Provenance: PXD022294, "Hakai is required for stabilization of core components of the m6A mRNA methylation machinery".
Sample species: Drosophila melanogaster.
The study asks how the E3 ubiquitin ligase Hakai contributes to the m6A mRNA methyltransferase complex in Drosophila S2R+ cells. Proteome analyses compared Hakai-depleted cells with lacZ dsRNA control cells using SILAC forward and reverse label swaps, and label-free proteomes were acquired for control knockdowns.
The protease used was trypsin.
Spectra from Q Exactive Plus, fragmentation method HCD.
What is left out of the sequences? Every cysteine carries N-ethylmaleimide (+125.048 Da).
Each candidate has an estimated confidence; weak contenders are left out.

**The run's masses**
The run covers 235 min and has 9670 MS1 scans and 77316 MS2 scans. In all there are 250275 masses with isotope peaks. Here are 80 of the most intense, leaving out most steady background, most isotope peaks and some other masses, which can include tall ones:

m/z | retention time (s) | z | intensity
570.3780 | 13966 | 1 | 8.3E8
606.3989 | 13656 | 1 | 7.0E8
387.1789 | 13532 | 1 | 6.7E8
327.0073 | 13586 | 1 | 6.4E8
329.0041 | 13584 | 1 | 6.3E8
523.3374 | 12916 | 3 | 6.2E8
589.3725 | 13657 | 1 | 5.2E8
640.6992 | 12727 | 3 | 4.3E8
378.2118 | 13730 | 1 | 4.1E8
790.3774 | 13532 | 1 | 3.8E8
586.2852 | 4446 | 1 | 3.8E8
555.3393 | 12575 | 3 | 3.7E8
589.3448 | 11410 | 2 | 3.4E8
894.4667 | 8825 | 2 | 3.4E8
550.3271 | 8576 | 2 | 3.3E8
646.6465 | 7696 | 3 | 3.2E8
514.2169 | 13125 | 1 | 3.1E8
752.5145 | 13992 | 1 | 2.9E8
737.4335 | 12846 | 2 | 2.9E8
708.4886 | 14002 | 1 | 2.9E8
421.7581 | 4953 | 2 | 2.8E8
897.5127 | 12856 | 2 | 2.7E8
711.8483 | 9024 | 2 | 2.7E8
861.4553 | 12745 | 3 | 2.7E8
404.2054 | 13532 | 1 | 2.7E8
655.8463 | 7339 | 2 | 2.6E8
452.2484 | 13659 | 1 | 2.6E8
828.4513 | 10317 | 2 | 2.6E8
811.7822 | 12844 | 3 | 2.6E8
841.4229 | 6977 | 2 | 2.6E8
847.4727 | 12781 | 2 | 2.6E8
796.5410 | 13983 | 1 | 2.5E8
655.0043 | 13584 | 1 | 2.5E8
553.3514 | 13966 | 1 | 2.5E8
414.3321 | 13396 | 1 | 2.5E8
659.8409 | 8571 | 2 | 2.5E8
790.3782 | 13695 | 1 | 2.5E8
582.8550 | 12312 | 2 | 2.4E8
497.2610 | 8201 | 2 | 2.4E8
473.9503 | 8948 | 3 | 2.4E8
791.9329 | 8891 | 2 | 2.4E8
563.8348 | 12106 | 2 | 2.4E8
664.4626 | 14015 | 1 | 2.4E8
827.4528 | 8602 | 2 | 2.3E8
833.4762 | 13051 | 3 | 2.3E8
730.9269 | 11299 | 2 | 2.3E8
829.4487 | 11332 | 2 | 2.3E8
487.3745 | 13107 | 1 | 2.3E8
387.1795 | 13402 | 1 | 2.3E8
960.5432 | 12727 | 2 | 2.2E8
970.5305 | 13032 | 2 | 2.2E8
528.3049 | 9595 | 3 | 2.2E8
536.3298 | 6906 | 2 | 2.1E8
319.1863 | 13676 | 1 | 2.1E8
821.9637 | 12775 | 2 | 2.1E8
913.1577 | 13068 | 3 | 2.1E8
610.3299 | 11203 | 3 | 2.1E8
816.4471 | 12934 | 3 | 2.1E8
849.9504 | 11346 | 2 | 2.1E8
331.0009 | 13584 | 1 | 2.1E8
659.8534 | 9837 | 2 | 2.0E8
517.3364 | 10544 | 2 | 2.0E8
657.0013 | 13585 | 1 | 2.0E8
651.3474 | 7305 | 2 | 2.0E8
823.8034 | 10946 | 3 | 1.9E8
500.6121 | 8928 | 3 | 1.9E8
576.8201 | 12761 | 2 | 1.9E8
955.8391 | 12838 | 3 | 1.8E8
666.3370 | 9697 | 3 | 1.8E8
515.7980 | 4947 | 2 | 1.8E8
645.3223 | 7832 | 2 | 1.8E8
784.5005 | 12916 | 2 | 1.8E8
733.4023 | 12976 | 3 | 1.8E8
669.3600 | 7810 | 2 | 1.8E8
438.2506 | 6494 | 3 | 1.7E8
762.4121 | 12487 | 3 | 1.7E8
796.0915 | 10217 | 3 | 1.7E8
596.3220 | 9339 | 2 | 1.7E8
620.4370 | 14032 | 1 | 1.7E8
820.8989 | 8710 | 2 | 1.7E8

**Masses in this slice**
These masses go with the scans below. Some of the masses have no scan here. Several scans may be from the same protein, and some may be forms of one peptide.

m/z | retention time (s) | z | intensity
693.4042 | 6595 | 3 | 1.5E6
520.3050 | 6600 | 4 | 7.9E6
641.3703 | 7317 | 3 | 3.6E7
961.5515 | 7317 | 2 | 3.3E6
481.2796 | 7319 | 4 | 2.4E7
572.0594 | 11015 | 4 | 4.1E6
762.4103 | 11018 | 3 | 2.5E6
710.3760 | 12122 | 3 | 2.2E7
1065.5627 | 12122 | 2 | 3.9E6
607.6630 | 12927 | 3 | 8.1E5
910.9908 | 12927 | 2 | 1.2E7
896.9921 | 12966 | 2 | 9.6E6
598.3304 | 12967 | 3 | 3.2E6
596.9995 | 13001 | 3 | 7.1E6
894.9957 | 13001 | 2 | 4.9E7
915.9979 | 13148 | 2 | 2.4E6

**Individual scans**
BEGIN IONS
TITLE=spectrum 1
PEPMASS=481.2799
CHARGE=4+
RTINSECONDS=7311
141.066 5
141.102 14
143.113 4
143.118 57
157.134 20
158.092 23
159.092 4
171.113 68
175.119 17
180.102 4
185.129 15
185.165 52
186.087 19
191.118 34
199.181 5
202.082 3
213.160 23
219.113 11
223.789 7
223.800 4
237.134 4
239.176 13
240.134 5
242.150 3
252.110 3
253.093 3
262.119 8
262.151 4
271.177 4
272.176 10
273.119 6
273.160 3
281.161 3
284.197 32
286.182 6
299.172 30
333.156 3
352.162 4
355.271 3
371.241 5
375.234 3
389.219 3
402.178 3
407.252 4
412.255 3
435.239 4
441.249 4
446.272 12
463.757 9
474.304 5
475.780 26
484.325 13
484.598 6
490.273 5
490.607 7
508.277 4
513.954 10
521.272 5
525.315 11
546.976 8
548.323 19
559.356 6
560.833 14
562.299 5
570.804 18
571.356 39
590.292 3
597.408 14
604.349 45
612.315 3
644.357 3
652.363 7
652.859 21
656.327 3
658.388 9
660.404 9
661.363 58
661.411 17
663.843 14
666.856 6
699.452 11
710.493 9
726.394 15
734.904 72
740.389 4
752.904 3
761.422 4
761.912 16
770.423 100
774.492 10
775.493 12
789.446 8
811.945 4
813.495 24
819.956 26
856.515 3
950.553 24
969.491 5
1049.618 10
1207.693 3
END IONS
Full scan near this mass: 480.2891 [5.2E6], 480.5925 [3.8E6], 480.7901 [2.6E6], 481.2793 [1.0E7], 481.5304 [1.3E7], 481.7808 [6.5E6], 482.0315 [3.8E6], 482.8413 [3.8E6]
Suggested sequence: VALVAFNSAVHNKPSLVR
Reliability: very high
Source protein: Cullin-associated NEDD8-dissociated protein 1 (Cand1, Q9VKY2)
Explained peaks: 175.119 [y1], 474.304 [y4], 571.356 [y5], 286.182 [y5 2+], 699.452 [y6], 813.495 [y7], 407.252 [y7 2+], 950.553 [y8], 475.780 [y8 2+], 1049.618 [y9], 525.315 [y9 2+], 560.833 [y10 2+], 1207.693 [y11], 604.349 [y11 2+], 441.249 [y12 3+], 734.904 [y13 2+], 490.273 [y13 3+], 770.423 [y14 2+], 513.954 [y14 3+], 819.956 [y15 2+], 546.976 [y15 3+], 171.113 [b2], 284.197 [b3], 158.092 [y1-NH3], 652.363 [y12-H2O 2+], 652.859 [y12-NH3 2+], 726.394 [y13-NH3 2+], 761.422 [y14-H2O 2+], 761.912 [y14-NH3 2+], 143.118 [a2], 157.134 [internal AL-CO], 185.129 [internal AL], 185.165 [internal LV-CO], 191.118 [internal AF-CO], 202.082 [internal NS], 213.160 [internal LV], 219.113 [internal AF], 237.134 [internal VH], 252.110 [internal HN], 262.119 [internal FN], 273.119 [internal NSA], 333.156 [internal AFN], 490.607 [y13 3+ iso1]
Likely also present: NALIILM[+15.9949]R, charge 2, m/z 480.29; its peaks: 186.087 [b2], 299.172 [b3], 412.255 [b4], 435.239 [y3], 548.323 [y4], 661.411 [y5], 774.492 [y6]

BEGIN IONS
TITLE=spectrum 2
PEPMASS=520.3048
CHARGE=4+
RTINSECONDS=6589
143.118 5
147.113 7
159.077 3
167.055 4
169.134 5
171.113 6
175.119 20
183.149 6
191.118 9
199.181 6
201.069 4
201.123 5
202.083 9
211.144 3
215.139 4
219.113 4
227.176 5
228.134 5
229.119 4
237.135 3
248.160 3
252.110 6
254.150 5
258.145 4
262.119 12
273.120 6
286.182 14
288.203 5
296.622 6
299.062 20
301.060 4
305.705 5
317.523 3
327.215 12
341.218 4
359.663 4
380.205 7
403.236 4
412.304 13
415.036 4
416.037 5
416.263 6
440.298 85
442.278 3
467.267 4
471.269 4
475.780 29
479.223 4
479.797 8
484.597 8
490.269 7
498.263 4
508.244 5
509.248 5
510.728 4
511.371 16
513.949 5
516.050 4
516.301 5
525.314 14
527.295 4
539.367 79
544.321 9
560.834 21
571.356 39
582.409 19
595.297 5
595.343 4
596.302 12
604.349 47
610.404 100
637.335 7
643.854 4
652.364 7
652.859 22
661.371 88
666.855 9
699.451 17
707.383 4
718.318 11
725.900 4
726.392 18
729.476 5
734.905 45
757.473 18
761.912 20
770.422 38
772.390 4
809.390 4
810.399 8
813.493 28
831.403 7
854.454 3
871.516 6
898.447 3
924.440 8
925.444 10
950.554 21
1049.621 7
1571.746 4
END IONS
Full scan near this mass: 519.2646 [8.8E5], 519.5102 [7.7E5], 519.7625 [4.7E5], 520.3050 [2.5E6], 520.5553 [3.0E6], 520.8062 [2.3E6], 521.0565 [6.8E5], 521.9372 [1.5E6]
Compared with scan 1, this peptide measures about 156.10 Da heavier. Recurring here: scan 1's y9, y9 2+, y10 2+, y11 2+, y13 2+, y13 3+, y14 2+ and y14 3+. Shifted by that mass: that scan's b2 to 327.215 (b3 here), b3 to 440.298 (b4 here).
Suggested sequence: RVALVAFNSAVHNKPSLVR
Reliability: very high
Source protein: Cullin-associated NEDD8-dissociated protein 1 (Cand1, Q9VKY2)
Explained peaks: 175.119 [y1], 571.356 [y5], 286.182 [y5 2+], 699.451 [y6], 813.493 [y7], 950.554 [y8], 475.780 [y8 2+], 317.523 [y8 3+], 1049.621 [y9], 525.314 [y9 2+], 560.834 [y10 2+], 604.349 [y11 2+], 403.236 [y11 3+], 661.371 [y12 2+], 734.905 [y13 2+], 490.269 [y13 3+], 770.422 [y14 2+], 513.949 [y14 3+], 327.215 [b3], 440.298 [b4], 539.367 [b5], 610.404 [b6], 305.705 [b6 2+], 757.473 [b7], 871.516 [b8], 467.267 [y8-NH3 2+], 595.343 [y11-H2O 2+], 652.364 [y12-H2O 2+], 652.859 [y12-NH3 2+], 725.900 [y13-H2O 2+], 726.392 [y13-NH3 2+], 761.912 [y14-NH3 2+], 471.269 [b9-NH3 2+], 412.304 [a4], 511.371 [a5], 582.409 [a6], 729.476 [a7], 516.050 [parent-NH3 4+], 143.118 [internal VA-CO], 159.077 [internal SA], 171.113 [internal VA], 191.118 [internal AF-CO], 201.123 [internal SL], 202.083 [internal NS], 219.113 [internal AF], 237.135 [internal VH], 252.110 [internal HN], 258.145 [internal SAV], 262.119 [internal FN], 273.120 [internal NSA], 380.205 [internal HNK], 516.301 [parent-NH3 4+ iso1]

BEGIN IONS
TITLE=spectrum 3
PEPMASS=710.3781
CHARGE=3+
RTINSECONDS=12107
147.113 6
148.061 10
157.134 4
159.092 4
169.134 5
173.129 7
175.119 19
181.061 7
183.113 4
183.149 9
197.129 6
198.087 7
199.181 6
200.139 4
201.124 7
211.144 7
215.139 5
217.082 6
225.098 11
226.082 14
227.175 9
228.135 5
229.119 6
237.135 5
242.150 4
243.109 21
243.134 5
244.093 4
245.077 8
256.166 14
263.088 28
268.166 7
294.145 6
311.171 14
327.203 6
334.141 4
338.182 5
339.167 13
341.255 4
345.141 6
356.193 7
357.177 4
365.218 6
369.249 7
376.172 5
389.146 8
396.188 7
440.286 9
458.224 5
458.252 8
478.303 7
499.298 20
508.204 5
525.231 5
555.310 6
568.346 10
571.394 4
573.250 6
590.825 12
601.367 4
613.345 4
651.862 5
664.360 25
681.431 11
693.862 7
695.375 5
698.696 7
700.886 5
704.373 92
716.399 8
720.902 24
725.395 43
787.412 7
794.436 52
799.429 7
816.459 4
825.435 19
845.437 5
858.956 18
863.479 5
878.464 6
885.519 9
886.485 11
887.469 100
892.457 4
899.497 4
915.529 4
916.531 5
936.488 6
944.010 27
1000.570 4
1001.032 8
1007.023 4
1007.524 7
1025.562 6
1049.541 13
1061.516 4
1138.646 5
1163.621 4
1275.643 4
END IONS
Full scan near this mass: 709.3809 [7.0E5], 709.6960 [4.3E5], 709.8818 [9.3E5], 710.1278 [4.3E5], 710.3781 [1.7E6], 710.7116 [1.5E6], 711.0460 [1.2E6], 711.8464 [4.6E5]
Suggested sequence: QNIGEFLFALRDPEPQVR
Reliability: very high
Source protein: Cullin-associated NEDD8-dissociated protein 1 (Cand1, Q9VKY2)
Explained peaks: 175.119 [y1], 499.298 [y4], 725.395 [y6], 555.310 [y9 2+], 590.825 [y10 2+], 664.360 [y11 2+], 720.902 [y12 2+], 794.436 [y13 2+], 858.956 [y14 2+], 887.469 [y15 2+], 944.010 [y16 2+], 1001.032 [y17 2+], 243.109 [b2], 356.193 [b3], 1163.621 [y10-NH3], 878.464 [y15-H2O 2+], 225.098 [b2-H2O], 226.082 [b2-NH3], 338.182 [b3-H2O], 339.167 [b3-NH3], 396.188 [b4-NH3], 525.231 [b5-NH3], 693.862 [b12-H2O 2+], 704.373 [parent-H2O 3+], 200.139 [internal NI-CO], 228.135 [internal NI], 334.141 [internal GEF]

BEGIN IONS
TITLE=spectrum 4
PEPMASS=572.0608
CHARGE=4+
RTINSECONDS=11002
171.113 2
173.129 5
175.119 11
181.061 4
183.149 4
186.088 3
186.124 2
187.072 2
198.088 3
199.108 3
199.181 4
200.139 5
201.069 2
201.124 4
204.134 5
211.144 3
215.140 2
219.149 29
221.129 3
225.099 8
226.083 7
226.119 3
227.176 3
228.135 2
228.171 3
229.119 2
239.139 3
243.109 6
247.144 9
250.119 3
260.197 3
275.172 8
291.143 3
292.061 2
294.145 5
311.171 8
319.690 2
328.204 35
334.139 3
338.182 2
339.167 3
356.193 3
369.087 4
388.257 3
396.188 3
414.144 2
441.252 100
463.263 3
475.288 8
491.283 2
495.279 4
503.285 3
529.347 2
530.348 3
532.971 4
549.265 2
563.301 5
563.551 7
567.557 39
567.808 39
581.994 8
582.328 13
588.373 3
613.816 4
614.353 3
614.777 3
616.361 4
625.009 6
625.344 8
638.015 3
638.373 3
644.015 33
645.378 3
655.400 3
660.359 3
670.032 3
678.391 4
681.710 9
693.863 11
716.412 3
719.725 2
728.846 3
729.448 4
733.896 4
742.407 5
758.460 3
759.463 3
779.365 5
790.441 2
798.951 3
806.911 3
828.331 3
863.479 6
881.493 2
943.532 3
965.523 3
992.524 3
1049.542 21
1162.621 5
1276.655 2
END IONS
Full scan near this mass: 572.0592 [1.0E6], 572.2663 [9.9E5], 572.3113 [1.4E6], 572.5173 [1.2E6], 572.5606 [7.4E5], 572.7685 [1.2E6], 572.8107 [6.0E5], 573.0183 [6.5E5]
Compared with scan 3, this peptide measures about 156.10 Da heavier. The peaks in common include that scan's b2, b3 and y1. Shifted by that mass, divided by the ion's charge: that scan's y4 to 655.400 (y5 here), y6 to 881.493 (y7 here), y11 2+ to 742.407 (y12 2+ here), y12 2+ to 798.951 (y13 2+ here), y15 2+ to 965.523 (y16 2+ here).
Suggested sequence: QNIGEFLFALRDPEPQVRR
Reliability: very high
Source protein: Cullin-associated NEDD8-dissociated protein 1 (Cand1, Q9VKY2)
Explained peaks: 175.119 [y1], 655.400 [y5], 328.204 [y5 2+], 881.493 [y7], 441.252 [y7 2+], 742.407 [y12 2+], 495.279 [y12 3+], 798.951 [y13 2+], 532.971 [y13 3+], 581.994 [y14 3+], 625.009 [y15 3+], 965.523 [y16 2+], 644.015 [y16 3+], 681.710 [y17 3+], 719.725 [y18 3+], 243.109 [b2], 356.193 [b3], 638.373 [y5-NH3], 319.690 [y5-NH3 2+], 863.479 [y7-H2O], 660.359 [y11-NH3 2+], 733.896 [y12-NH3 2+], 790.441 [y13-NH3 2+], 225.099 [b2-H2O], 226.083 [b2-NH3], 338.182 [b3-H2O], 339.167 [b3-NH3], 396.188 [b4-NH3], 693.863 [b12-H2O 2+], 806.911 [b14-H2O 2+], 567.557 [parent-H2O 4+], 567.808 [parent-NH3 4+], 171.113 [internal IG], 187.072 [internal GE], 200.139 [internal NI-CO], 226.119 [internal PQ], 228.135 [internal NI], 334.139 [internal GEF], 582.328 [y14 3+ iso1], 625.344 [y15 3+ iso1]

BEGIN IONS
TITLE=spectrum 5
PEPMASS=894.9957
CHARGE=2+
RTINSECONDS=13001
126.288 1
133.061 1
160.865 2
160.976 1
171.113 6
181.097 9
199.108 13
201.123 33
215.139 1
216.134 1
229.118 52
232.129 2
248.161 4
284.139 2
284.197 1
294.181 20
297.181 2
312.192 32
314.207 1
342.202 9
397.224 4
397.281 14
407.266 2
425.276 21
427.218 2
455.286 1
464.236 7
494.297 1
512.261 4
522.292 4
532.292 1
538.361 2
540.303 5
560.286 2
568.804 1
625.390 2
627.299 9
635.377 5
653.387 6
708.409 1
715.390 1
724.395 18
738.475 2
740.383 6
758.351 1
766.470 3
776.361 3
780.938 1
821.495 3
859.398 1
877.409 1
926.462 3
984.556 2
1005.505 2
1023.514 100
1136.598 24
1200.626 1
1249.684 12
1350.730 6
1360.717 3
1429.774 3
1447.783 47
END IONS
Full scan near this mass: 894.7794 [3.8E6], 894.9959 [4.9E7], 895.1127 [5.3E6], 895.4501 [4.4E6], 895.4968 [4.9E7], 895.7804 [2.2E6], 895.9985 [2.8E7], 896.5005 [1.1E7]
Suggested sequence: DLLPTLLPWLYSETK
Reliability: very high
Source protein: Cullin-associated NEDD8-dissociated protein 1 (Cand1, Q9VKY2)
Explained peaks: 248.161 [y2], 464.236 [y4], 627.299 [y5], 740.383 [y6], 926.462 [y7], 1023.514 [y8], 512.261 [y8 2+], 1136.598 [y9], 568.804 [y9 2+], 1249.684 [y10], 1350.730 [y11], 1447.783 [y12], 724.395 [y12 2+], 780.938 [y13 2+], 229.118 [b2], 342.202 [b3], 540.303 [b5], 653.387 [b6], 766.470 [b7], 1005.505 [y8-H2O], 560.286 [y9-NH3 2+], 1429.774 [y12-H2O], 715.390 [y12-H2O 2+], 522.292 [b5-H2O], 635.377 [b6-H2O], 201.123 [a2], 314.207 [a3], 625.390 [a6], 738.475 [a7], 171.113 [internal PT-CO], 181.097 [internal PT-H2O], 199.108 [internal PT], 215.139 [internal TL], 284.139 [internal PW], 294.181 [internal LPT-H2O], 312.192 [internal LPT], 397.224 [internal LPW], 425.276 [internal LLPT], 708.409 [internal PTLLPW], 776.361 [internal PWLYSE]

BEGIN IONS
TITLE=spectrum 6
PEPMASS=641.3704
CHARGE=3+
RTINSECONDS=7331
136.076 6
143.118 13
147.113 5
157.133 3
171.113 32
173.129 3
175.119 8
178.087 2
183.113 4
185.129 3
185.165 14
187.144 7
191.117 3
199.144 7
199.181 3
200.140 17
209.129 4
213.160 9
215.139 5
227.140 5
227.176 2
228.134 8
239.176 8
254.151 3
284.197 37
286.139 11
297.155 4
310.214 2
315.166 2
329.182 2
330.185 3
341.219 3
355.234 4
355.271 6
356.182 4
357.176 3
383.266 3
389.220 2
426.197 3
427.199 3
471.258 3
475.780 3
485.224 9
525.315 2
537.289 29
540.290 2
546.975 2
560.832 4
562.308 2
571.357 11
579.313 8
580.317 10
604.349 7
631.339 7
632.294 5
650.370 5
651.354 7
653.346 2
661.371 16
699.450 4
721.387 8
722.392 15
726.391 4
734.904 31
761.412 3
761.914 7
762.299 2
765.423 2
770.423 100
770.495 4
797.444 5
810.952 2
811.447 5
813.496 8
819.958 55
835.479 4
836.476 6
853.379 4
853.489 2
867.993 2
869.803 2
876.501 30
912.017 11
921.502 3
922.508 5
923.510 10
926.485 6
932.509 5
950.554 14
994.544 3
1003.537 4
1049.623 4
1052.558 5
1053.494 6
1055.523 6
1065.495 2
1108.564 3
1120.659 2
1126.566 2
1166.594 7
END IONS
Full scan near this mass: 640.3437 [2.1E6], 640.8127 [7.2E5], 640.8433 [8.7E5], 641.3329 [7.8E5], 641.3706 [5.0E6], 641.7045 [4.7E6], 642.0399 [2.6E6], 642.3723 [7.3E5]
Same neutral mass as scan 1, at another charge and at about the same time. Recurring here: that scan's y9, y9 2+, y10 2+, y11 2+, y13 2+, y14 2+, y15 2+ and y15 3+.
Suggested sequence: VALVAFNSAVHNKPSLVR
Reliability: very high
Source protein: Cullin-associated NEDD8-dissociated protein 1 (Cand1, Q9VKY2)
Explained peaks: 175.119 [y1], 571.357 [y5], 699.450 [y6], 813.496 [y7], 950.554 [y8], 475.780 [y8 2+], 1049.623 [y9], 525.315 [y9 2+], 1120.659 [y10], 560.832 [y10 2+], 604.349 [y11 2+], 661.371 [y12 2+], 734.904 [y13 2+], 770.423 [y14 2+], 819.958 [y15 2+], 546.975 [y15 3+], 876.501 [y16 2+], 912.017 [y17 2+], 171.113 [b2], 284.197 [b3], 383.266 [b4], 726.391 [y13-NH3 2+], 761.412 [y14-H2O 2+], 761.914 [y14-NH3 2+], 810.952 [y15-H2O 2+], 811.447 [y15-NH3 2+], 867.993 [y16-NH3 2+], 143.118 [a2], 355.271 [a4], 157.133 [internal AL-CO], 185.129 [internal AL], 185.165 [internal LV-CO], 213.160 [internal LV], 355.234 [internal ALVA]

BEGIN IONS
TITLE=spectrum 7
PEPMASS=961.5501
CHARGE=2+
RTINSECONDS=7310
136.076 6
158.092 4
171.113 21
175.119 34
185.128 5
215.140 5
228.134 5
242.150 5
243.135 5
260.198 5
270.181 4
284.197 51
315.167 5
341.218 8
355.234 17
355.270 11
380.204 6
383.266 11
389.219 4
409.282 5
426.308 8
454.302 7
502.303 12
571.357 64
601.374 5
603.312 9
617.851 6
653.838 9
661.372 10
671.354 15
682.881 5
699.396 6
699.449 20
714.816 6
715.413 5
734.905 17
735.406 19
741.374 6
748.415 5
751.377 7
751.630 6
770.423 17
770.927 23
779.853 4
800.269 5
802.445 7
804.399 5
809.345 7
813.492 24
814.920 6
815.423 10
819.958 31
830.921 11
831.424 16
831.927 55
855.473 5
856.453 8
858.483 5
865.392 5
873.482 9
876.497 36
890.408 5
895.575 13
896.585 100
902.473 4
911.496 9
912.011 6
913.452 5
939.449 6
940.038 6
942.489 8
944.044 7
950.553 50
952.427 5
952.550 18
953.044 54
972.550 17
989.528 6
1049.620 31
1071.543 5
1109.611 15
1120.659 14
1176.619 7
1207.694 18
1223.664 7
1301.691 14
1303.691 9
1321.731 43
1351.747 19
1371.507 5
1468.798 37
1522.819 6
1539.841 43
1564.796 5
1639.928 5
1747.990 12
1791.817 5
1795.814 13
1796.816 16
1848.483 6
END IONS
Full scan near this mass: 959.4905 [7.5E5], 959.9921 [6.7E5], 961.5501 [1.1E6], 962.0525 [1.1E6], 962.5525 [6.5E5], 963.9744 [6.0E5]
The same neutral mass as scan 6, in a different charge state and at about the same time. The peaks in common include that scan's y9, y10, y12 2+, y13 2+, y14 2+, y15 2+, y16 2+ and y17 2+.
Suggested sequence: VALVAFNSAVHNKPSLVR
Reliability: very high
Source protein: Cullin-associated NEDD8-dissociated protein 1 (Cand1, Q9VKY2)
Explained peaks: 175.119 [y1], 571.357 [y5], 699.449 [y6], 813.492 [y7], 950.553 [y8], 1049.620 [y9], 1120.659 [y10], 1207.694 [y11], 1321.731 [y12], 661.372 [y12 2+], 1468.798 [y13], 734.905 [y13 2+], 1539.841 [y14], 770.423 [y14 2+], 819.958 [y15 2+], 876.497 [y16 2+], 912.011 [y17 2+], 171.113 [b2], 284.197 [b3], 383.266 [b4], 454.302 [b5], 601.374 [b6], 715.413 [b7], 802.445 [b8], 873.482 [b9], 972.550 [b10], 1109.611 [b11], 1223.664 [b12], 1351.747 [b13], 1747.990 [b17], 158.092 [y1-NH3], 1522.819 [y14-NH3], 855.473 [b9-H2O], 856.453 [b9-NH3], 355.270 [a4], 426.308 [a5], 952.550 [parent-H2O 2+], 953.044 [parent-NH3 2+], 185.128 [internal AL], 355.234 [internal ALVA], 380.204 [internal HNK], 735.406 [y13 2+ iso1], 770.927 [y14 2+ iso1]

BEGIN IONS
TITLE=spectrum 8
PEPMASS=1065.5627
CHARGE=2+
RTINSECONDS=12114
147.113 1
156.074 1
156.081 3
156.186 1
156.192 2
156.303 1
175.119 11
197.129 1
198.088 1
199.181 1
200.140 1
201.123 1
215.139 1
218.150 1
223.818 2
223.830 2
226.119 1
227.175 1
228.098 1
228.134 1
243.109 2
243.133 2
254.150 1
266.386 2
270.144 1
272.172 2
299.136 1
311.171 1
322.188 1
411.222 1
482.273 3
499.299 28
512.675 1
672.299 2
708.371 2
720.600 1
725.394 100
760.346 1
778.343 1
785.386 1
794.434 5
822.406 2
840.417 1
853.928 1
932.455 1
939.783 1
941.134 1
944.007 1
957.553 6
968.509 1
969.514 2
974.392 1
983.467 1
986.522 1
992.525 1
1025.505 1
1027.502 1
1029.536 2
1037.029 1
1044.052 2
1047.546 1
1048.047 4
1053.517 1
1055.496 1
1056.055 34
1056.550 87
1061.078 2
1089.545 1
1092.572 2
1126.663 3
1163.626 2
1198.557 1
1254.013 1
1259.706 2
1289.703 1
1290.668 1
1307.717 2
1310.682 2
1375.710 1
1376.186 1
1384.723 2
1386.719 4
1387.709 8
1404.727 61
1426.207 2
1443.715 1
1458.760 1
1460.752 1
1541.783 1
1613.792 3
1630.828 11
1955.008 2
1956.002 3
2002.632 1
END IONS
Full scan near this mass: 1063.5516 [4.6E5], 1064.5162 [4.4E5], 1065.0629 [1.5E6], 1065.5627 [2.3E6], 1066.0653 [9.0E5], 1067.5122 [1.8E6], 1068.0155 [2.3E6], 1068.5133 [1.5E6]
Suggested sequence: QNIGEFLFALRDPEPQVR isolated at M+1
Reliability: high
Source protein: Cullin-associated NEDD8-dissociated protein 1 (Cand1, Q9VKY2)
Explained peaks: 175.119 [y1], 499.299 [y4], 725.394 [y6], 840.417 [y7], 794.434 [y13 2+], 944.007 [y16 2+], 243.109 [b2], 1289.703 [b11], 1404.727 [b12], 1630.828 [b14], 1955.008 [b17], 482.273 [y4-NH3], 708.371 [y6-NH3], 822.406 [y7-H2O], 1092.572 [y9-NH3], 1163.626 [y10-NH3], 1310.682 [y11-NH3], 992.525 [y17-NH3 2+], 672.299 [b6-NH3], 785.386 [b7-NH3], 932.455 [b8-NH3], 1386.719 [b12-H2O], 1387.709 [b12-NH3], 1613.792 [b14-NH3], 1056.055 [parent-H2O 2+], 1056.550 [parent-NH3 2+], 200.140 [internal NI-CO], 226.119 [internal PQ], 228.134 [internal NI], 1956.002 [b17 iso1]

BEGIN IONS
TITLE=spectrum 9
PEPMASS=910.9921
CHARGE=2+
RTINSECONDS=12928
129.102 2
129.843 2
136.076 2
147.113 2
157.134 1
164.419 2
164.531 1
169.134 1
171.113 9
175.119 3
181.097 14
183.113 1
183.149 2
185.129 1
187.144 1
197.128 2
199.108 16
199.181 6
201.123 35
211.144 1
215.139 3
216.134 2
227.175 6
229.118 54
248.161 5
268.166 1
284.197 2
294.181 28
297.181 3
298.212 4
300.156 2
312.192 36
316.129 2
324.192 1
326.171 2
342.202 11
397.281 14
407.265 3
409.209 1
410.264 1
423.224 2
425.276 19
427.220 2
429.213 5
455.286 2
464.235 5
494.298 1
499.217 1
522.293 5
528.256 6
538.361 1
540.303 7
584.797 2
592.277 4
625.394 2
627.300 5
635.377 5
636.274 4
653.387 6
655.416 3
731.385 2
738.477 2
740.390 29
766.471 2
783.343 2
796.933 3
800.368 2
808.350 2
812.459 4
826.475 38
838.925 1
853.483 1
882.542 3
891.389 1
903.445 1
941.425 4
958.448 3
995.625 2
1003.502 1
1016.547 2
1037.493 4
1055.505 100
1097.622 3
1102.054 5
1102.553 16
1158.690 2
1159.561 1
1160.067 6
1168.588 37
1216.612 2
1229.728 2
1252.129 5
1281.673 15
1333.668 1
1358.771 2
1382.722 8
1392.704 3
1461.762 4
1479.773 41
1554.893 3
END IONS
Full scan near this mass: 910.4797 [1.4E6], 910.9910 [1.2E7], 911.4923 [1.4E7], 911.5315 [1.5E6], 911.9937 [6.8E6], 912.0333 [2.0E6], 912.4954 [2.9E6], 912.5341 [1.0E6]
Compared with scan 5, this peptide measures about 31.99 Da heavier. Shared peaks include that scan's b3, b5, b6, b7, y2, y4, y5 and y6. Moved by the same mass, divided by the ion's charge: scan 5's y7 to 958.448, y8 to 1055.505, y8 2+ to 528.256, y9 to 1168.588, y9 2+ to 584.797.
Suggested sequence: DLLPTLLPW[+31.9898]LYSETK
Reliability: high
Source protein: Cullin-associated NEDD8-dissociated protein 1 (Cand1, Q9VKY2)
Explained peaks: 147.113 [y1], 248.161 [y2], 464.235 [y4], 627.300 [y5], 740.390 [y6], 958.448 [y7], 1055.505 [y8], 528.256 [y8 2+], 1168.588 [y9], 584.797 [y9 2+], 1281.673 [y10], 1382.722 [y11], 1479.773 [y12], 796.933 [y13 2+], 229.118 [b2], 342.202 [b3], 540.303 [b5], 653.387 [b6], 766.471 [b7], 129.102 [y1-H2O], 941.425 [y7-NH3], 1037.493 [y8-H2O], 1461.762 [y12-H2O], 731.385 [y12-H2O 2+], 324.192 [b3-H2O], 522.293 [b5-H2O], 635.377 [b6-H2O], 201.123 [a2], 625.394 [a6], 738.477 [a7], 171.113 [internal PT-CO], 181.097 [internal PT-H2O], 183.149 [internal LP-CO], 187.144 [internal TL-CO], 197.128 [internal TL-H2O], 199.108 [internal PT], 199.181 [internal LL-CO], 211.144 [internal LP], 215.139 [internal TL], 227.175 [internal LL], 294.181 [internal LPT-H2O], 312.192 [internal LPT], 316.129 [internal PW[+31.9898]], 425.276 [internal LLPT], 429.213 [internal LPW[+31.9898]], 592.277 [internal PW[+31.9898]LY], 808.350 [internal PW[+31.9898]LYSE], 136.076 [imm. Y]

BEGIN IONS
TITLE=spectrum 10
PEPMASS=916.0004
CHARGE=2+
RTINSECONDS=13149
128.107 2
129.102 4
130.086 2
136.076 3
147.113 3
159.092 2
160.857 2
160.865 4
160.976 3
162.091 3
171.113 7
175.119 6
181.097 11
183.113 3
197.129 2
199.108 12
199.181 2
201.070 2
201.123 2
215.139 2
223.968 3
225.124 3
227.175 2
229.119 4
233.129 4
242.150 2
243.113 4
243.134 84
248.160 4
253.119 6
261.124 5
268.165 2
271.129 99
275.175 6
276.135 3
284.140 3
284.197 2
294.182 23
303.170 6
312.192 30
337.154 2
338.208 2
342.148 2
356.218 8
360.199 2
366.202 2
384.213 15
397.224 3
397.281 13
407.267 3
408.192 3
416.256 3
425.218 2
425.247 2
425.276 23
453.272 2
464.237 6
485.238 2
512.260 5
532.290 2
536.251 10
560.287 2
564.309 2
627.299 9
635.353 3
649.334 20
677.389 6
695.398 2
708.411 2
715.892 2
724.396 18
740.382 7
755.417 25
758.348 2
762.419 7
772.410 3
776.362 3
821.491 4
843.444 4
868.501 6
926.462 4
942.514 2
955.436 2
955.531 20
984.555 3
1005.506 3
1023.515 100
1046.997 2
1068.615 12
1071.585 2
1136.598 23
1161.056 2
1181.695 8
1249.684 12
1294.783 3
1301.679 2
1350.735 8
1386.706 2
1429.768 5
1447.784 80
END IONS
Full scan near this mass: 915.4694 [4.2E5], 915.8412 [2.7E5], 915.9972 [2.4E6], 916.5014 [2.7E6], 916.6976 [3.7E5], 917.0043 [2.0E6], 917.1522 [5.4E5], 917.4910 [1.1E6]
Relative to scan 5, this peptide measures about 42.01 Da heavier. Recurring here: that scan's y7, y8, y8 2+, y9, y10, y11, y12 and y12 2+. Shifted by that mass: that scan's b2 to 271.129, b3 to 384.213, b6 to 695.398.
Suggested sequence: [+42.0106]-DLLPTLLPWLYSETK
Reliability: moderate
Source protein: Cullin-associated NEDD8-dissociated protein 1 (Cand1, Q9VKY2), if the peptide is right
Explained peaks: 147.113 [y1], 248.160 [y2], 464.237 [y4], 627.299 [y5], 740.382 [y6], 926.462 [y7], 1023.515 [y8], 512.260 [y8 2+], 1136.598 [y9], 1249.684 [y10], 1350.735 [y11], 1447.784 [y12], 724.396 [y12 2+], 271.129 [b2], 384.213 [b3], 695.398 [b6], 129.102 [y1-H2O], 130.086 [y1-NH3], 1005.506 [y8-H2O], 560.287 [y9-NH3 2+], 1429.768 [y12-H2O], 253.119 [b2-H2O], 366.202 [b3-H2O], 677.389 [b6-H2O], 243.134 [a2], 356.218 [a3], 171.113 [internal PT-CO], 181.097 [internal PT-H2O], 197.129 [internal TL-H2O], 199.108 [internal PT], 199.181 [internal LL-CO], 215.139 [internal TL], 227.175 [internal LL], 284.140 [internal PW], 294.182 [internal LPT-H2O], 312.192 [internal LPT], 397.224 [internal LPW], 425.276 [internal LLPT], 708.411 [internal PTLLPW], 776.362 [internal PWLYSE], 136.076 [imm. Y], 159.092 [imm. W]

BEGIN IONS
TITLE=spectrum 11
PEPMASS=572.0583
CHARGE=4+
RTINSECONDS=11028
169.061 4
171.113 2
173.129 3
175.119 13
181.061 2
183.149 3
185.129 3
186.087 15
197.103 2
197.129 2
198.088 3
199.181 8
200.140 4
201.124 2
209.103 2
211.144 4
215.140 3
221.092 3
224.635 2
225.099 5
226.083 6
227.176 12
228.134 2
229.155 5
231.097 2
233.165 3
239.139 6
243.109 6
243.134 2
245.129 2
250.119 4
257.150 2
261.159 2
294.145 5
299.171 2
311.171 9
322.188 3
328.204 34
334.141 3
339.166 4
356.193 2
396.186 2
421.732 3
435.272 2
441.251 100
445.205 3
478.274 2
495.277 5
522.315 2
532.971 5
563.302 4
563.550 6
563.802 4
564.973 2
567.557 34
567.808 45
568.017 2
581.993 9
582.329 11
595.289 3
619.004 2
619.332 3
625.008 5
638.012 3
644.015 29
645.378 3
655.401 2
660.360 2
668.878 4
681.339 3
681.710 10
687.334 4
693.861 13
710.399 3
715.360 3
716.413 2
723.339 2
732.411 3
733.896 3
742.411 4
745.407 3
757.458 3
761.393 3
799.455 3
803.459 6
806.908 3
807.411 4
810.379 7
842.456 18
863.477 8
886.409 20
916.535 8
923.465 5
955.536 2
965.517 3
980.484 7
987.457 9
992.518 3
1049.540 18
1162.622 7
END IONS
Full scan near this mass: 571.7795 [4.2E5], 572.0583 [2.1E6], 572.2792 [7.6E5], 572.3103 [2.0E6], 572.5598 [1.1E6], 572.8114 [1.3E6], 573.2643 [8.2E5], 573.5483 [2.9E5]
Same precursor as scan 4 and at about the same time. The peaks in common include that scan's y12 2+, y12 3+, y13 3+, y14 3+, y15 3+, y16 2+, y16 3+ and y17 3+.
Suggested sequence: QNIGEFLFALRDPEPQVRR
Reliability: very high
Source protein: Cullin-associated NEDD8-dissociated protein 1 (Cand1, Q9VKY2)
Explained peaks: 175.119 [y1], 655.401 [y5], 328.204 [y5 2+], 441.251 [y7 2+], 668.878 [y11 2+], 742.411 [y12 2+], 495.277 [y12 3+], 532.971 [y13 3+], 581.993 [y14 3+], 625.008 [y15 3+], 965.517 [y16 2+], 644.015 [y16 3+], 681.710 [y17 3+], 243.109 [b2], 356.193 [b3], 660.360 [y11-NH3 2+], 733.896 [y12-NH3 2+], 225.099 [b2-H2O], 226.083 [b2-NH3], 339.166 [b3-NH3], 396.186 [b4-NH3], 693.861 [b12-H2O 2+], 806.908 [b14-H2O 2+], 567.557 [parent-H2O 4+], 567.808 [parent-NH3 4+], 171.113 [internal IG], 185.129 [internal AL], 200.140 [internal NI-CO], 228.134 [internal NI], 233.165 [internal FL-CO], 261.159 [internal FL], 334.141 [internal GEF], 582.329 [y14 3+ iso1], 807.411 [b14-H2O 2+ iso1]

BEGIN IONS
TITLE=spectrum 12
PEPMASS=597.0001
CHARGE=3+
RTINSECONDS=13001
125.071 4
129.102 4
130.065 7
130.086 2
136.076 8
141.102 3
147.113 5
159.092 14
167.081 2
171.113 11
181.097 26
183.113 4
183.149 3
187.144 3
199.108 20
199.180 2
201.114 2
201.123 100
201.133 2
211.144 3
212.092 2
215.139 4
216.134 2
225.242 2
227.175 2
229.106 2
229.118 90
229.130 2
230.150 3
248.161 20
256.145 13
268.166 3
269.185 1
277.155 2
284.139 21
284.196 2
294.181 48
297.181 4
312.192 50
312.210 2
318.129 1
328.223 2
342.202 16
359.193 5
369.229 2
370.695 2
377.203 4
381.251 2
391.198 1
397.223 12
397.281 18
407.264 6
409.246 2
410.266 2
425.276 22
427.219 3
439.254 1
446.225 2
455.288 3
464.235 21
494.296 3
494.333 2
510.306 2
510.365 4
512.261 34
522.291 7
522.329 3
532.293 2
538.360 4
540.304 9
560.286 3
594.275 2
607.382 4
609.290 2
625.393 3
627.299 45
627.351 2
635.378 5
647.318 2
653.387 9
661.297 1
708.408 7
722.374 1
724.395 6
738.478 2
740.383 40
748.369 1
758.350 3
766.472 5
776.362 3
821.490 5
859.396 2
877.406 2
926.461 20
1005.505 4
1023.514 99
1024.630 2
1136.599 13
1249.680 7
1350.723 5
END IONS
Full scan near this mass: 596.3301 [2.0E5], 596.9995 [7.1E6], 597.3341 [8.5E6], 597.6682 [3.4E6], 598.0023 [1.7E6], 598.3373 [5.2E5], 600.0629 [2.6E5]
Same neutral mass as scan 5, at another charge and at about the same time. The peaks in common include that scan's y6, y7, y8, y8 2+, y9, y10, y11 and y12 2+.
Suggested sequence: DLLPTLLPWLYSETK
Reliability: very high
Source protein: Cullin-associated NEDD8-dissociated protein 1 (Cand1, Q9VKY2)
Explained peaks: 147.113 [y1], 248.161 [y2], 377.203 [y3], 464.235 [y4], 627.299 [y5], 740.383 [y6], 370.695 [y6 2+], 926.461 [y7], 1023.514 [y8], 512.261 [y8 2+], 1136.599 [y9], 1249.680 [y10], 1350.723 [y11], 724.395 [y12 2+], 229.118 [b2], 342.202 [b3], 439.254 [b4], 540.304 [b5], 653.387 [b6], 766.472 [b7], 129.102 [y1-H2O], 130.086 [y1-NH3], 230.150 [y2-H2O], 359.193 [y3-H2O], 446.225 [y4-H2O], 609.290 [y5-H2O], 722.374 [y6-H2O], 1005.505 [y8-H2O], 560.286 [y9-NH3 2+], 522.291 [b5-H2O], 635.378 [b6-H2O], 201.123 [a2], 625.393 [a6], 738.478 [a7], 171.113 [internal PT-CO], 181.097 [internal PT-H2O], 183.149 [internal LP-CO], 187.144 [internal TL-CO], 199.108 [internal PT], 199.180 [internal LL-CO], 211.144 [internal LP], 215.139 [internal TL], 227.175 [internal LL], 256.145 [internal PW-CO], 277.155 [internal LY], 284.139 [internal PW], 294.181 [internal LPT-H2O], 312.192 [internal LPT], 318.129 [internal SET], 328.223 [internal TLL], 397.223 [internal LPW], 425.276 [internal LLPT], 510.306 [internal LLPW], 522.329 [internal PTLLP], 647.318 [internal PWLYS], 708.408 [internal PTLLPW], 776.362 [internal PWLYSE], 136.076 [imm. Y], 159.092 [imm. W]

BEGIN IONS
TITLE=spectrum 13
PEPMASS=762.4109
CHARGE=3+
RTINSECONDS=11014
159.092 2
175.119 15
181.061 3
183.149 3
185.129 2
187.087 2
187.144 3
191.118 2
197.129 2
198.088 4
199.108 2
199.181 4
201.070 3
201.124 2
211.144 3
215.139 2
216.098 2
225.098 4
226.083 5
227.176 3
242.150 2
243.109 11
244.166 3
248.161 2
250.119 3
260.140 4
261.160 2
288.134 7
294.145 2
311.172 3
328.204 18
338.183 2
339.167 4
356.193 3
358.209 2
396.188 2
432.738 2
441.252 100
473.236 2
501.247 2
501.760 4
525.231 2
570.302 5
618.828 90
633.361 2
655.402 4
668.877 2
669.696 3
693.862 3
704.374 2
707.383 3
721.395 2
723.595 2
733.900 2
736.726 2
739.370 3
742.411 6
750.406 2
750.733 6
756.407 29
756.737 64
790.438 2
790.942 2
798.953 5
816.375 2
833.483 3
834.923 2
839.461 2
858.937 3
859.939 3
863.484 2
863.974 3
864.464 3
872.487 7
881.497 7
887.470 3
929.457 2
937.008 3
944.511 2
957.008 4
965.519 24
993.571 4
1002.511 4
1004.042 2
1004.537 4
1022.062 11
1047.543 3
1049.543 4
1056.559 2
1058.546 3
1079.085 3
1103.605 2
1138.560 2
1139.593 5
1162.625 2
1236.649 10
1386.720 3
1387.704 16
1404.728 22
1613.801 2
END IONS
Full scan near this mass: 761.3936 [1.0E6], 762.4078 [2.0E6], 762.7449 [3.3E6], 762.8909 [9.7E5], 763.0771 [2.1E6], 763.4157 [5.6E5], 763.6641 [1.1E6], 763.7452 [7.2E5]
The same neutral mass as scan 4, in a different charge state and at about the same time. Recurring here: that scan's y1, y5, y5 2+, y7, y7 2+, y12 2+, y13 2+ and y16 2+.
Suggested sequence: QNIGEFLFALRDPEPQVRR
Reliability: very high
Source protein: Cullin-associated NEDD8-dissociated protein 1 (Cand1, Q9VKY2)
Explained peaks: 175.119 [y1], 655.402 [y5], 328.204 [y5 2+], 881.497 [y7], 441.252 [y7 2+], 633.361 [y10 2+], 668.877 [y11 2+], 742.411 [y12 2+], 798.953 [y13 2+], 872.487 [y14 2+], 937.008 [y15 2+], 965.519 [y16 2+], 1022.062 [y17 2+], 1079.085 [y18 2+], 243.109 [b2], 356.193 [b3], 1404.728 [b12], 863.484 [y7-H2O], 864.464 [y7-NH3], 432.738 [y7-NH3 2+], 733.900 [y12-NH3 2+], 790.438 [y13-NH3 2+], 863.974 [y14-NH3 2+], 957.008 [y16-NH3 2+], 225.098 [b2-H2O], 226.083 [b2-NH3], 338.183 [b3-H2O], 339.167 [b3-NH3], 396.188 [b4-NH3], 525.231 [b5-NH3], 1002.511 [b9-H2O], 1386.720 [b12-H2O], 1387.704 [b12-NH3], 693.862 [b12-H2O 2+], 1613.801 [b14-NH3], 1047.543 [b18-NH3 2+], 756.407 [parent-H2O 3+], 756.737 [parent-NH3 3+], 185.129 [internal AL], 261.160 [internal FL], 707.383 [internal PEPQVR], 790.942 [y13-NH3 2+ iso1]

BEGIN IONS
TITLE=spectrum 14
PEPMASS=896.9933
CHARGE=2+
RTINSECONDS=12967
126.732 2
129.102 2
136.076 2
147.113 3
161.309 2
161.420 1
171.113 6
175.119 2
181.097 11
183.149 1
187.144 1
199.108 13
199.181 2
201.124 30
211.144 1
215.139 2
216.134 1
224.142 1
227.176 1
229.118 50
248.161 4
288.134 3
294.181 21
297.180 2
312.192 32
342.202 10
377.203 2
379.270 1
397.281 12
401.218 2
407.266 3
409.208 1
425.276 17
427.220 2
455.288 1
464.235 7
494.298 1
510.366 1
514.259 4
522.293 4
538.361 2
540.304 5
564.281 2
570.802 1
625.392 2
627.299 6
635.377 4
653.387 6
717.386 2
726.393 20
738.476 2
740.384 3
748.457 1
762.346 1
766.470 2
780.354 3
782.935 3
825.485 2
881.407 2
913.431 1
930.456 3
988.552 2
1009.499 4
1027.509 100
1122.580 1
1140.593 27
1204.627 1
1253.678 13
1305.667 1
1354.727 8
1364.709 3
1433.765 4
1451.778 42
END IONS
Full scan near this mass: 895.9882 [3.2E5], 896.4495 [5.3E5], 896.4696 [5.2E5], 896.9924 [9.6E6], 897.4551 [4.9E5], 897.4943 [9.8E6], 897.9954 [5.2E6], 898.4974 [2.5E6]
Against scan 12, this peptide measures about 3.99 Da heavier. Shared peaks include scan 12's b6, b7, y1, y2, y3, y4, y5 and y6. Shifted by that mass, divided by the ion's charge: that scan's y7 to 930.456, y8 to 1027.509, y8 2+ to 514.259, y9 to 1140.593, y10 to 1253.678.
Suggested sequence: DLLPTLLPW[+3.9949]LYSETK
Reliability: high
Source protein: Cullin-associated NEDD8-dissociated protein 1 (Cand1, Q9VKY2)
Explained peaks: 147.113 [y1], 248.161 [y2], 377.203 [y3], 464.235 [y4], 627.299 [y5], 740.384 [y6], 930.456 [y7], 1027.509 [y8], 514.259 [y8 2+], 1140.593 [y9], 570.802 [y9 2+], 1253.678 [y10], 1354.727 [y11], 1451.778 [y12], 726.393 [y12 2+], 782.935 [y13 2+], 229.118 [b2], 342.202 [b3], 540.304 [b5], 653.387 [b6], 766.470 [b7], 129.102 [y1-H2O], 913.431 [y7-NH3], 1009.499 [y8-H2O], 1122.580 [y9-H2O], 1433.765 [y12-H2O], 717.386 [y12-H2O 2+], 522.293 [b5-H2O], 635.377 [b6-H2O], 748.457 [b7-H2O], 201.124 [a2], 625.392 [a6], 738.476 [a7], 171.113 [internal PT-CO], 181.097 [internal PT-H2O], 183.149 [internal LP-CO], 187.144 [internal TL-CO], 199.108 [internal PT], 199.181 [internal LL-CO], 211.144 [internal LP], 215.139 [internal TL], 227.176 [internal LL], 288.134 [internal PW[+3.9949]], 294.181 [internal LPT-H2O], 312.192 [internal LPT], 401.218 [internal LPW[+3.9949]], 425.276 [internal LLPT], 564.281 [internal PW[+3.9949]LY], 780.354 [internal PW[+3.9949]LYSE], 136.076 [imm. Y]

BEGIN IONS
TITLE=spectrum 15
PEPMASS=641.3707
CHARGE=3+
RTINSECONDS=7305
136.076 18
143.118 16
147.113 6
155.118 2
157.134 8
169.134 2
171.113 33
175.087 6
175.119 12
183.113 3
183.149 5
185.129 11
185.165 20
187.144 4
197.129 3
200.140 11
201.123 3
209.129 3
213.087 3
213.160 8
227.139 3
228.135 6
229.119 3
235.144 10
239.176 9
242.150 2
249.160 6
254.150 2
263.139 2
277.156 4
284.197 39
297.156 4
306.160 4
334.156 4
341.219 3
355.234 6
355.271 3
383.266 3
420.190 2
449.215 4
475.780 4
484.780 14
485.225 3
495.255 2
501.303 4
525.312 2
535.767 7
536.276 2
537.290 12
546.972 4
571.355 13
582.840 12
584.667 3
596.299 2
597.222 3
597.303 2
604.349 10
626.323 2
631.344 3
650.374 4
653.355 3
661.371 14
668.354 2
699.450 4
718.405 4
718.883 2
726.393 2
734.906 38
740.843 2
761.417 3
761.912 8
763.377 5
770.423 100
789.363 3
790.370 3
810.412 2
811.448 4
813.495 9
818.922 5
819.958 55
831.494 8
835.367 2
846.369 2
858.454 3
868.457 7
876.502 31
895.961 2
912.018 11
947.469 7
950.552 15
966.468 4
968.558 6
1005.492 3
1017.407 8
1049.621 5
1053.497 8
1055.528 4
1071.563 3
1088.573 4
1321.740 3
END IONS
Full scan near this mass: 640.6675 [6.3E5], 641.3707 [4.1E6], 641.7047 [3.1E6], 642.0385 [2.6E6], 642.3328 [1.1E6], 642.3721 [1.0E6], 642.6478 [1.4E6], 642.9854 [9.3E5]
The same neutral mass as scan 1, in a different charge state and at about the same time. The peaks in common include scan 1's y8 2+, y9, y9 2+, y11 2+, y13 2+, y14 2+, y15 2+ and y15 3+.
Suggested sequence: VALVAFNSAVHNKPSLVR
Reliability: very high
Source protein: Cullin-associated NEDD8-dissociated protein 1 (Cand1, Q9VKY2)
Explained peaks: 175.119 [y1], 571.355 [y5], 699.450 [y6], 813.495 [y7], 950.552 [y8], 475.780 [y8 2+], 1049.621 [y9], 525.312 [y9 2+], 604.349 [y11 2+], 1321.740 [y12], 661.371 [y12 2+], 734.906 [y13 2+], 770.423 [y14 2+], 819.958 [y15 2+], 546.972 [y15 3+], 876.502 [y16 2+], 584.667 [y16 3+], 912.018 [y17 2+], 171.113 [b2], 284.197 [b3], 383.266 [b4], 726.393 [y13-NH3 2+], 761.417 [y14-H2O 2+], 761.912 [y14-NH3 2+], 811.448 [y15-NH3 2+], 143.118 [a2], 355.271 [a4], 157.134 [internal AL-CO], 183.113 [internal SL-H2O], 185.129 [internal AL], 185.165 [internal LV-CO], 201.123 [internal SL], 213.160 [internal LV], 355.234 [internal ALVA], 420.190 [internal AFNS]

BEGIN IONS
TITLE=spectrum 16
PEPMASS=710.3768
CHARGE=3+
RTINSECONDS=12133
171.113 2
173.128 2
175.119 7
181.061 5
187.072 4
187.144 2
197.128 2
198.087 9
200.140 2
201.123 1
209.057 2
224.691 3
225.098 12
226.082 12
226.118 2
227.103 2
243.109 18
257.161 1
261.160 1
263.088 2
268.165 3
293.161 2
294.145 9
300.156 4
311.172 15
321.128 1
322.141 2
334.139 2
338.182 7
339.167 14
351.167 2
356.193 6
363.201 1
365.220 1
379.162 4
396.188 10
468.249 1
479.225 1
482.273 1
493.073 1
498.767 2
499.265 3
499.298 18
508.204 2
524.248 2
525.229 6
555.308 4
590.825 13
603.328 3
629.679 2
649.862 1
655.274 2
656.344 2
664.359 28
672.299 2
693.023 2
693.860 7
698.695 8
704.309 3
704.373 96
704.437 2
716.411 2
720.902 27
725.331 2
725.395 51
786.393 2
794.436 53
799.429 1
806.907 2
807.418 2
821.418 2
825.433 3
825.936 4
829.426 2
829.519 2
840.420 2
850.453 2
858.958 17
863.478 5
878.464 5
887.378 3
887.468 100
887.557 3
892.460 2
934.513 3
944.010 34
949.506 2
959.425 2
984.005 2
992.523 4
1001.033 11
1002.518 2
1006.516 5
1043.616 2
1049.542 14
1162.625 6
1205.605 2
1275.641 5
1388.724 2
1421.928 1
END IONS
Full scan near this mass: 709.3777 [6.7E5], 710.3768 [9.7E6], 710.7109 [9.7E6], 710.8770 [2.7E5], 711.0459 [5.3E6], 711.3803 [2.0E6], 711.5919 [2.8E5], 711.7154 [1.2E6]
The same precursor as scan 3 and at about the same time. The peaks in common include scan 3's y10 2+, y11 2+, y12 2+, y13 2+, y14 2+, y15 2+, y16 2+ and y17 2+.
Suggested sequence: QNIGEFLFALRDPEPQVR
Reliability: very high
Source protein: Cullin-associated NEDD8-dissociated protein 1 (Cand1, Q9VKY2)
Explained peaks: 175.119 [y1], 499.298 [y4], 725.395 [y6], 363.201 [y6 2+], 840.420 [y7], 498.767 [y8 2+], 555.308 [y9 2+], 590.825 [y10 2+], 664.359 [y11 2+], 720.902 [y12 2+], 794.436 [y13 2+], 858.958 [y14 2+], 887.468 [y15 2+], 944.010 [y16 2+], 629.679 [y16 3+], 1001.033 [y17 2+], 243.109 [b2], 356.193 [b3], 257.161 [y2-NH3], 482.273 [y4-NH3], 1162.625 [y10-H2O], 878.464 [y15-H2O 2+], 992.523 [y17-NH3 2+], 225.098 [b2-H2O], 226.082 [b2-NH3], 338.182 [b3-H2O], 339.167 [b3-NH3], 396.188 [b4-NH3], 524.248 [b5-H2O], 525.229 [b5-NH3], 672.299 [b6-NH3], 693.860 [b12-H2O 2+], 806.907 [b14-H2O 2+], 704.373 [parent-H2O 3+], 171.113 [internal IG], 187.072 [internal GE], 226.118 [internal PQ], 227.103 [internal PE], 261.160 [internal FL], 300.156 [internal IGE], 334.139 [internal GEF]

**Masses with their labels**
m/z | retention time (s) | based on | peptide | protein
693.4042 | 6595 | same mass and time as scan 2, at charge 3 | RVALVAFNSAVHNKPSLVR | Cand1
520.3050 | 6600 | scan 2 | RVALVAFNSAVHNKPSLVR | Cand1
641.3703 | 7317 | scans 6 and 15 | VALVAFNSAVHNKPSLVR | Cand1
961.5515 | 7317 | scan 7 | VALVAFNSAVHNKPSLVR | Cand1
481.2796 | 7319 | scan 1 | VALVAFNSAVHNKPSLVR | Cand1
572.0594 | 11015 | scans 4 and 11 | QNIGEFLFALRDPEPQVRR | Cand1
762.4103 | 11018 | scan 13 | QNIGEFLFALRDPEPQVRR | Cand1
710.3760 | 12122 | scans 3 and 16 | QNIGEFLFALRDPEPQVR | Cand1
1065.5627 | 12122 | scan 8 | QNIGEFLFALRDPEPQVR isolated at M+1 | Cand1
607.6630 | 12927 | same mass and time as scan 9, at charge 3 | DLLPTLLPW[+31.9898]LYSETK | Cand1
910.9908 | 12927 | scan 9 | DLLPTLLPW[+31.9898]LYSETK | Cand1
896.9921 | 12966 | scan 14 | DLLPTLLPW[+3.9949]LYSETK | Cand1
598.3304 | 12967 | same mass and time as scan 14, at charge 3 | DLLPTLLPW[+3.9949]LYSETK | Cand1
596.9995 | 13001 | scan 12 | DLLPTLLPWLYSETK | Cand1
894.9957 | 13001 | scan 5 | DLLPTLLPWLYSETK | Cand1
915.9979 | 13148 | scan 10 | [+42.0106]-DLLPTLLPWLYSETK (uncertain) | Cand1, if the peptide is right

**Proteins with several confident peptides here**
- Scans 1, 2, 3, 4, 5, 6, 7, 8, 9, 11, 12, 13, 14, 15 and 16: 5 peptides of Cullin-associated NEDD8-dissociated protein 1 (Cand1, Q9VKY2). These scans cover residues 1022-1073 of its 1248 residues. Scan 10 may belong here too.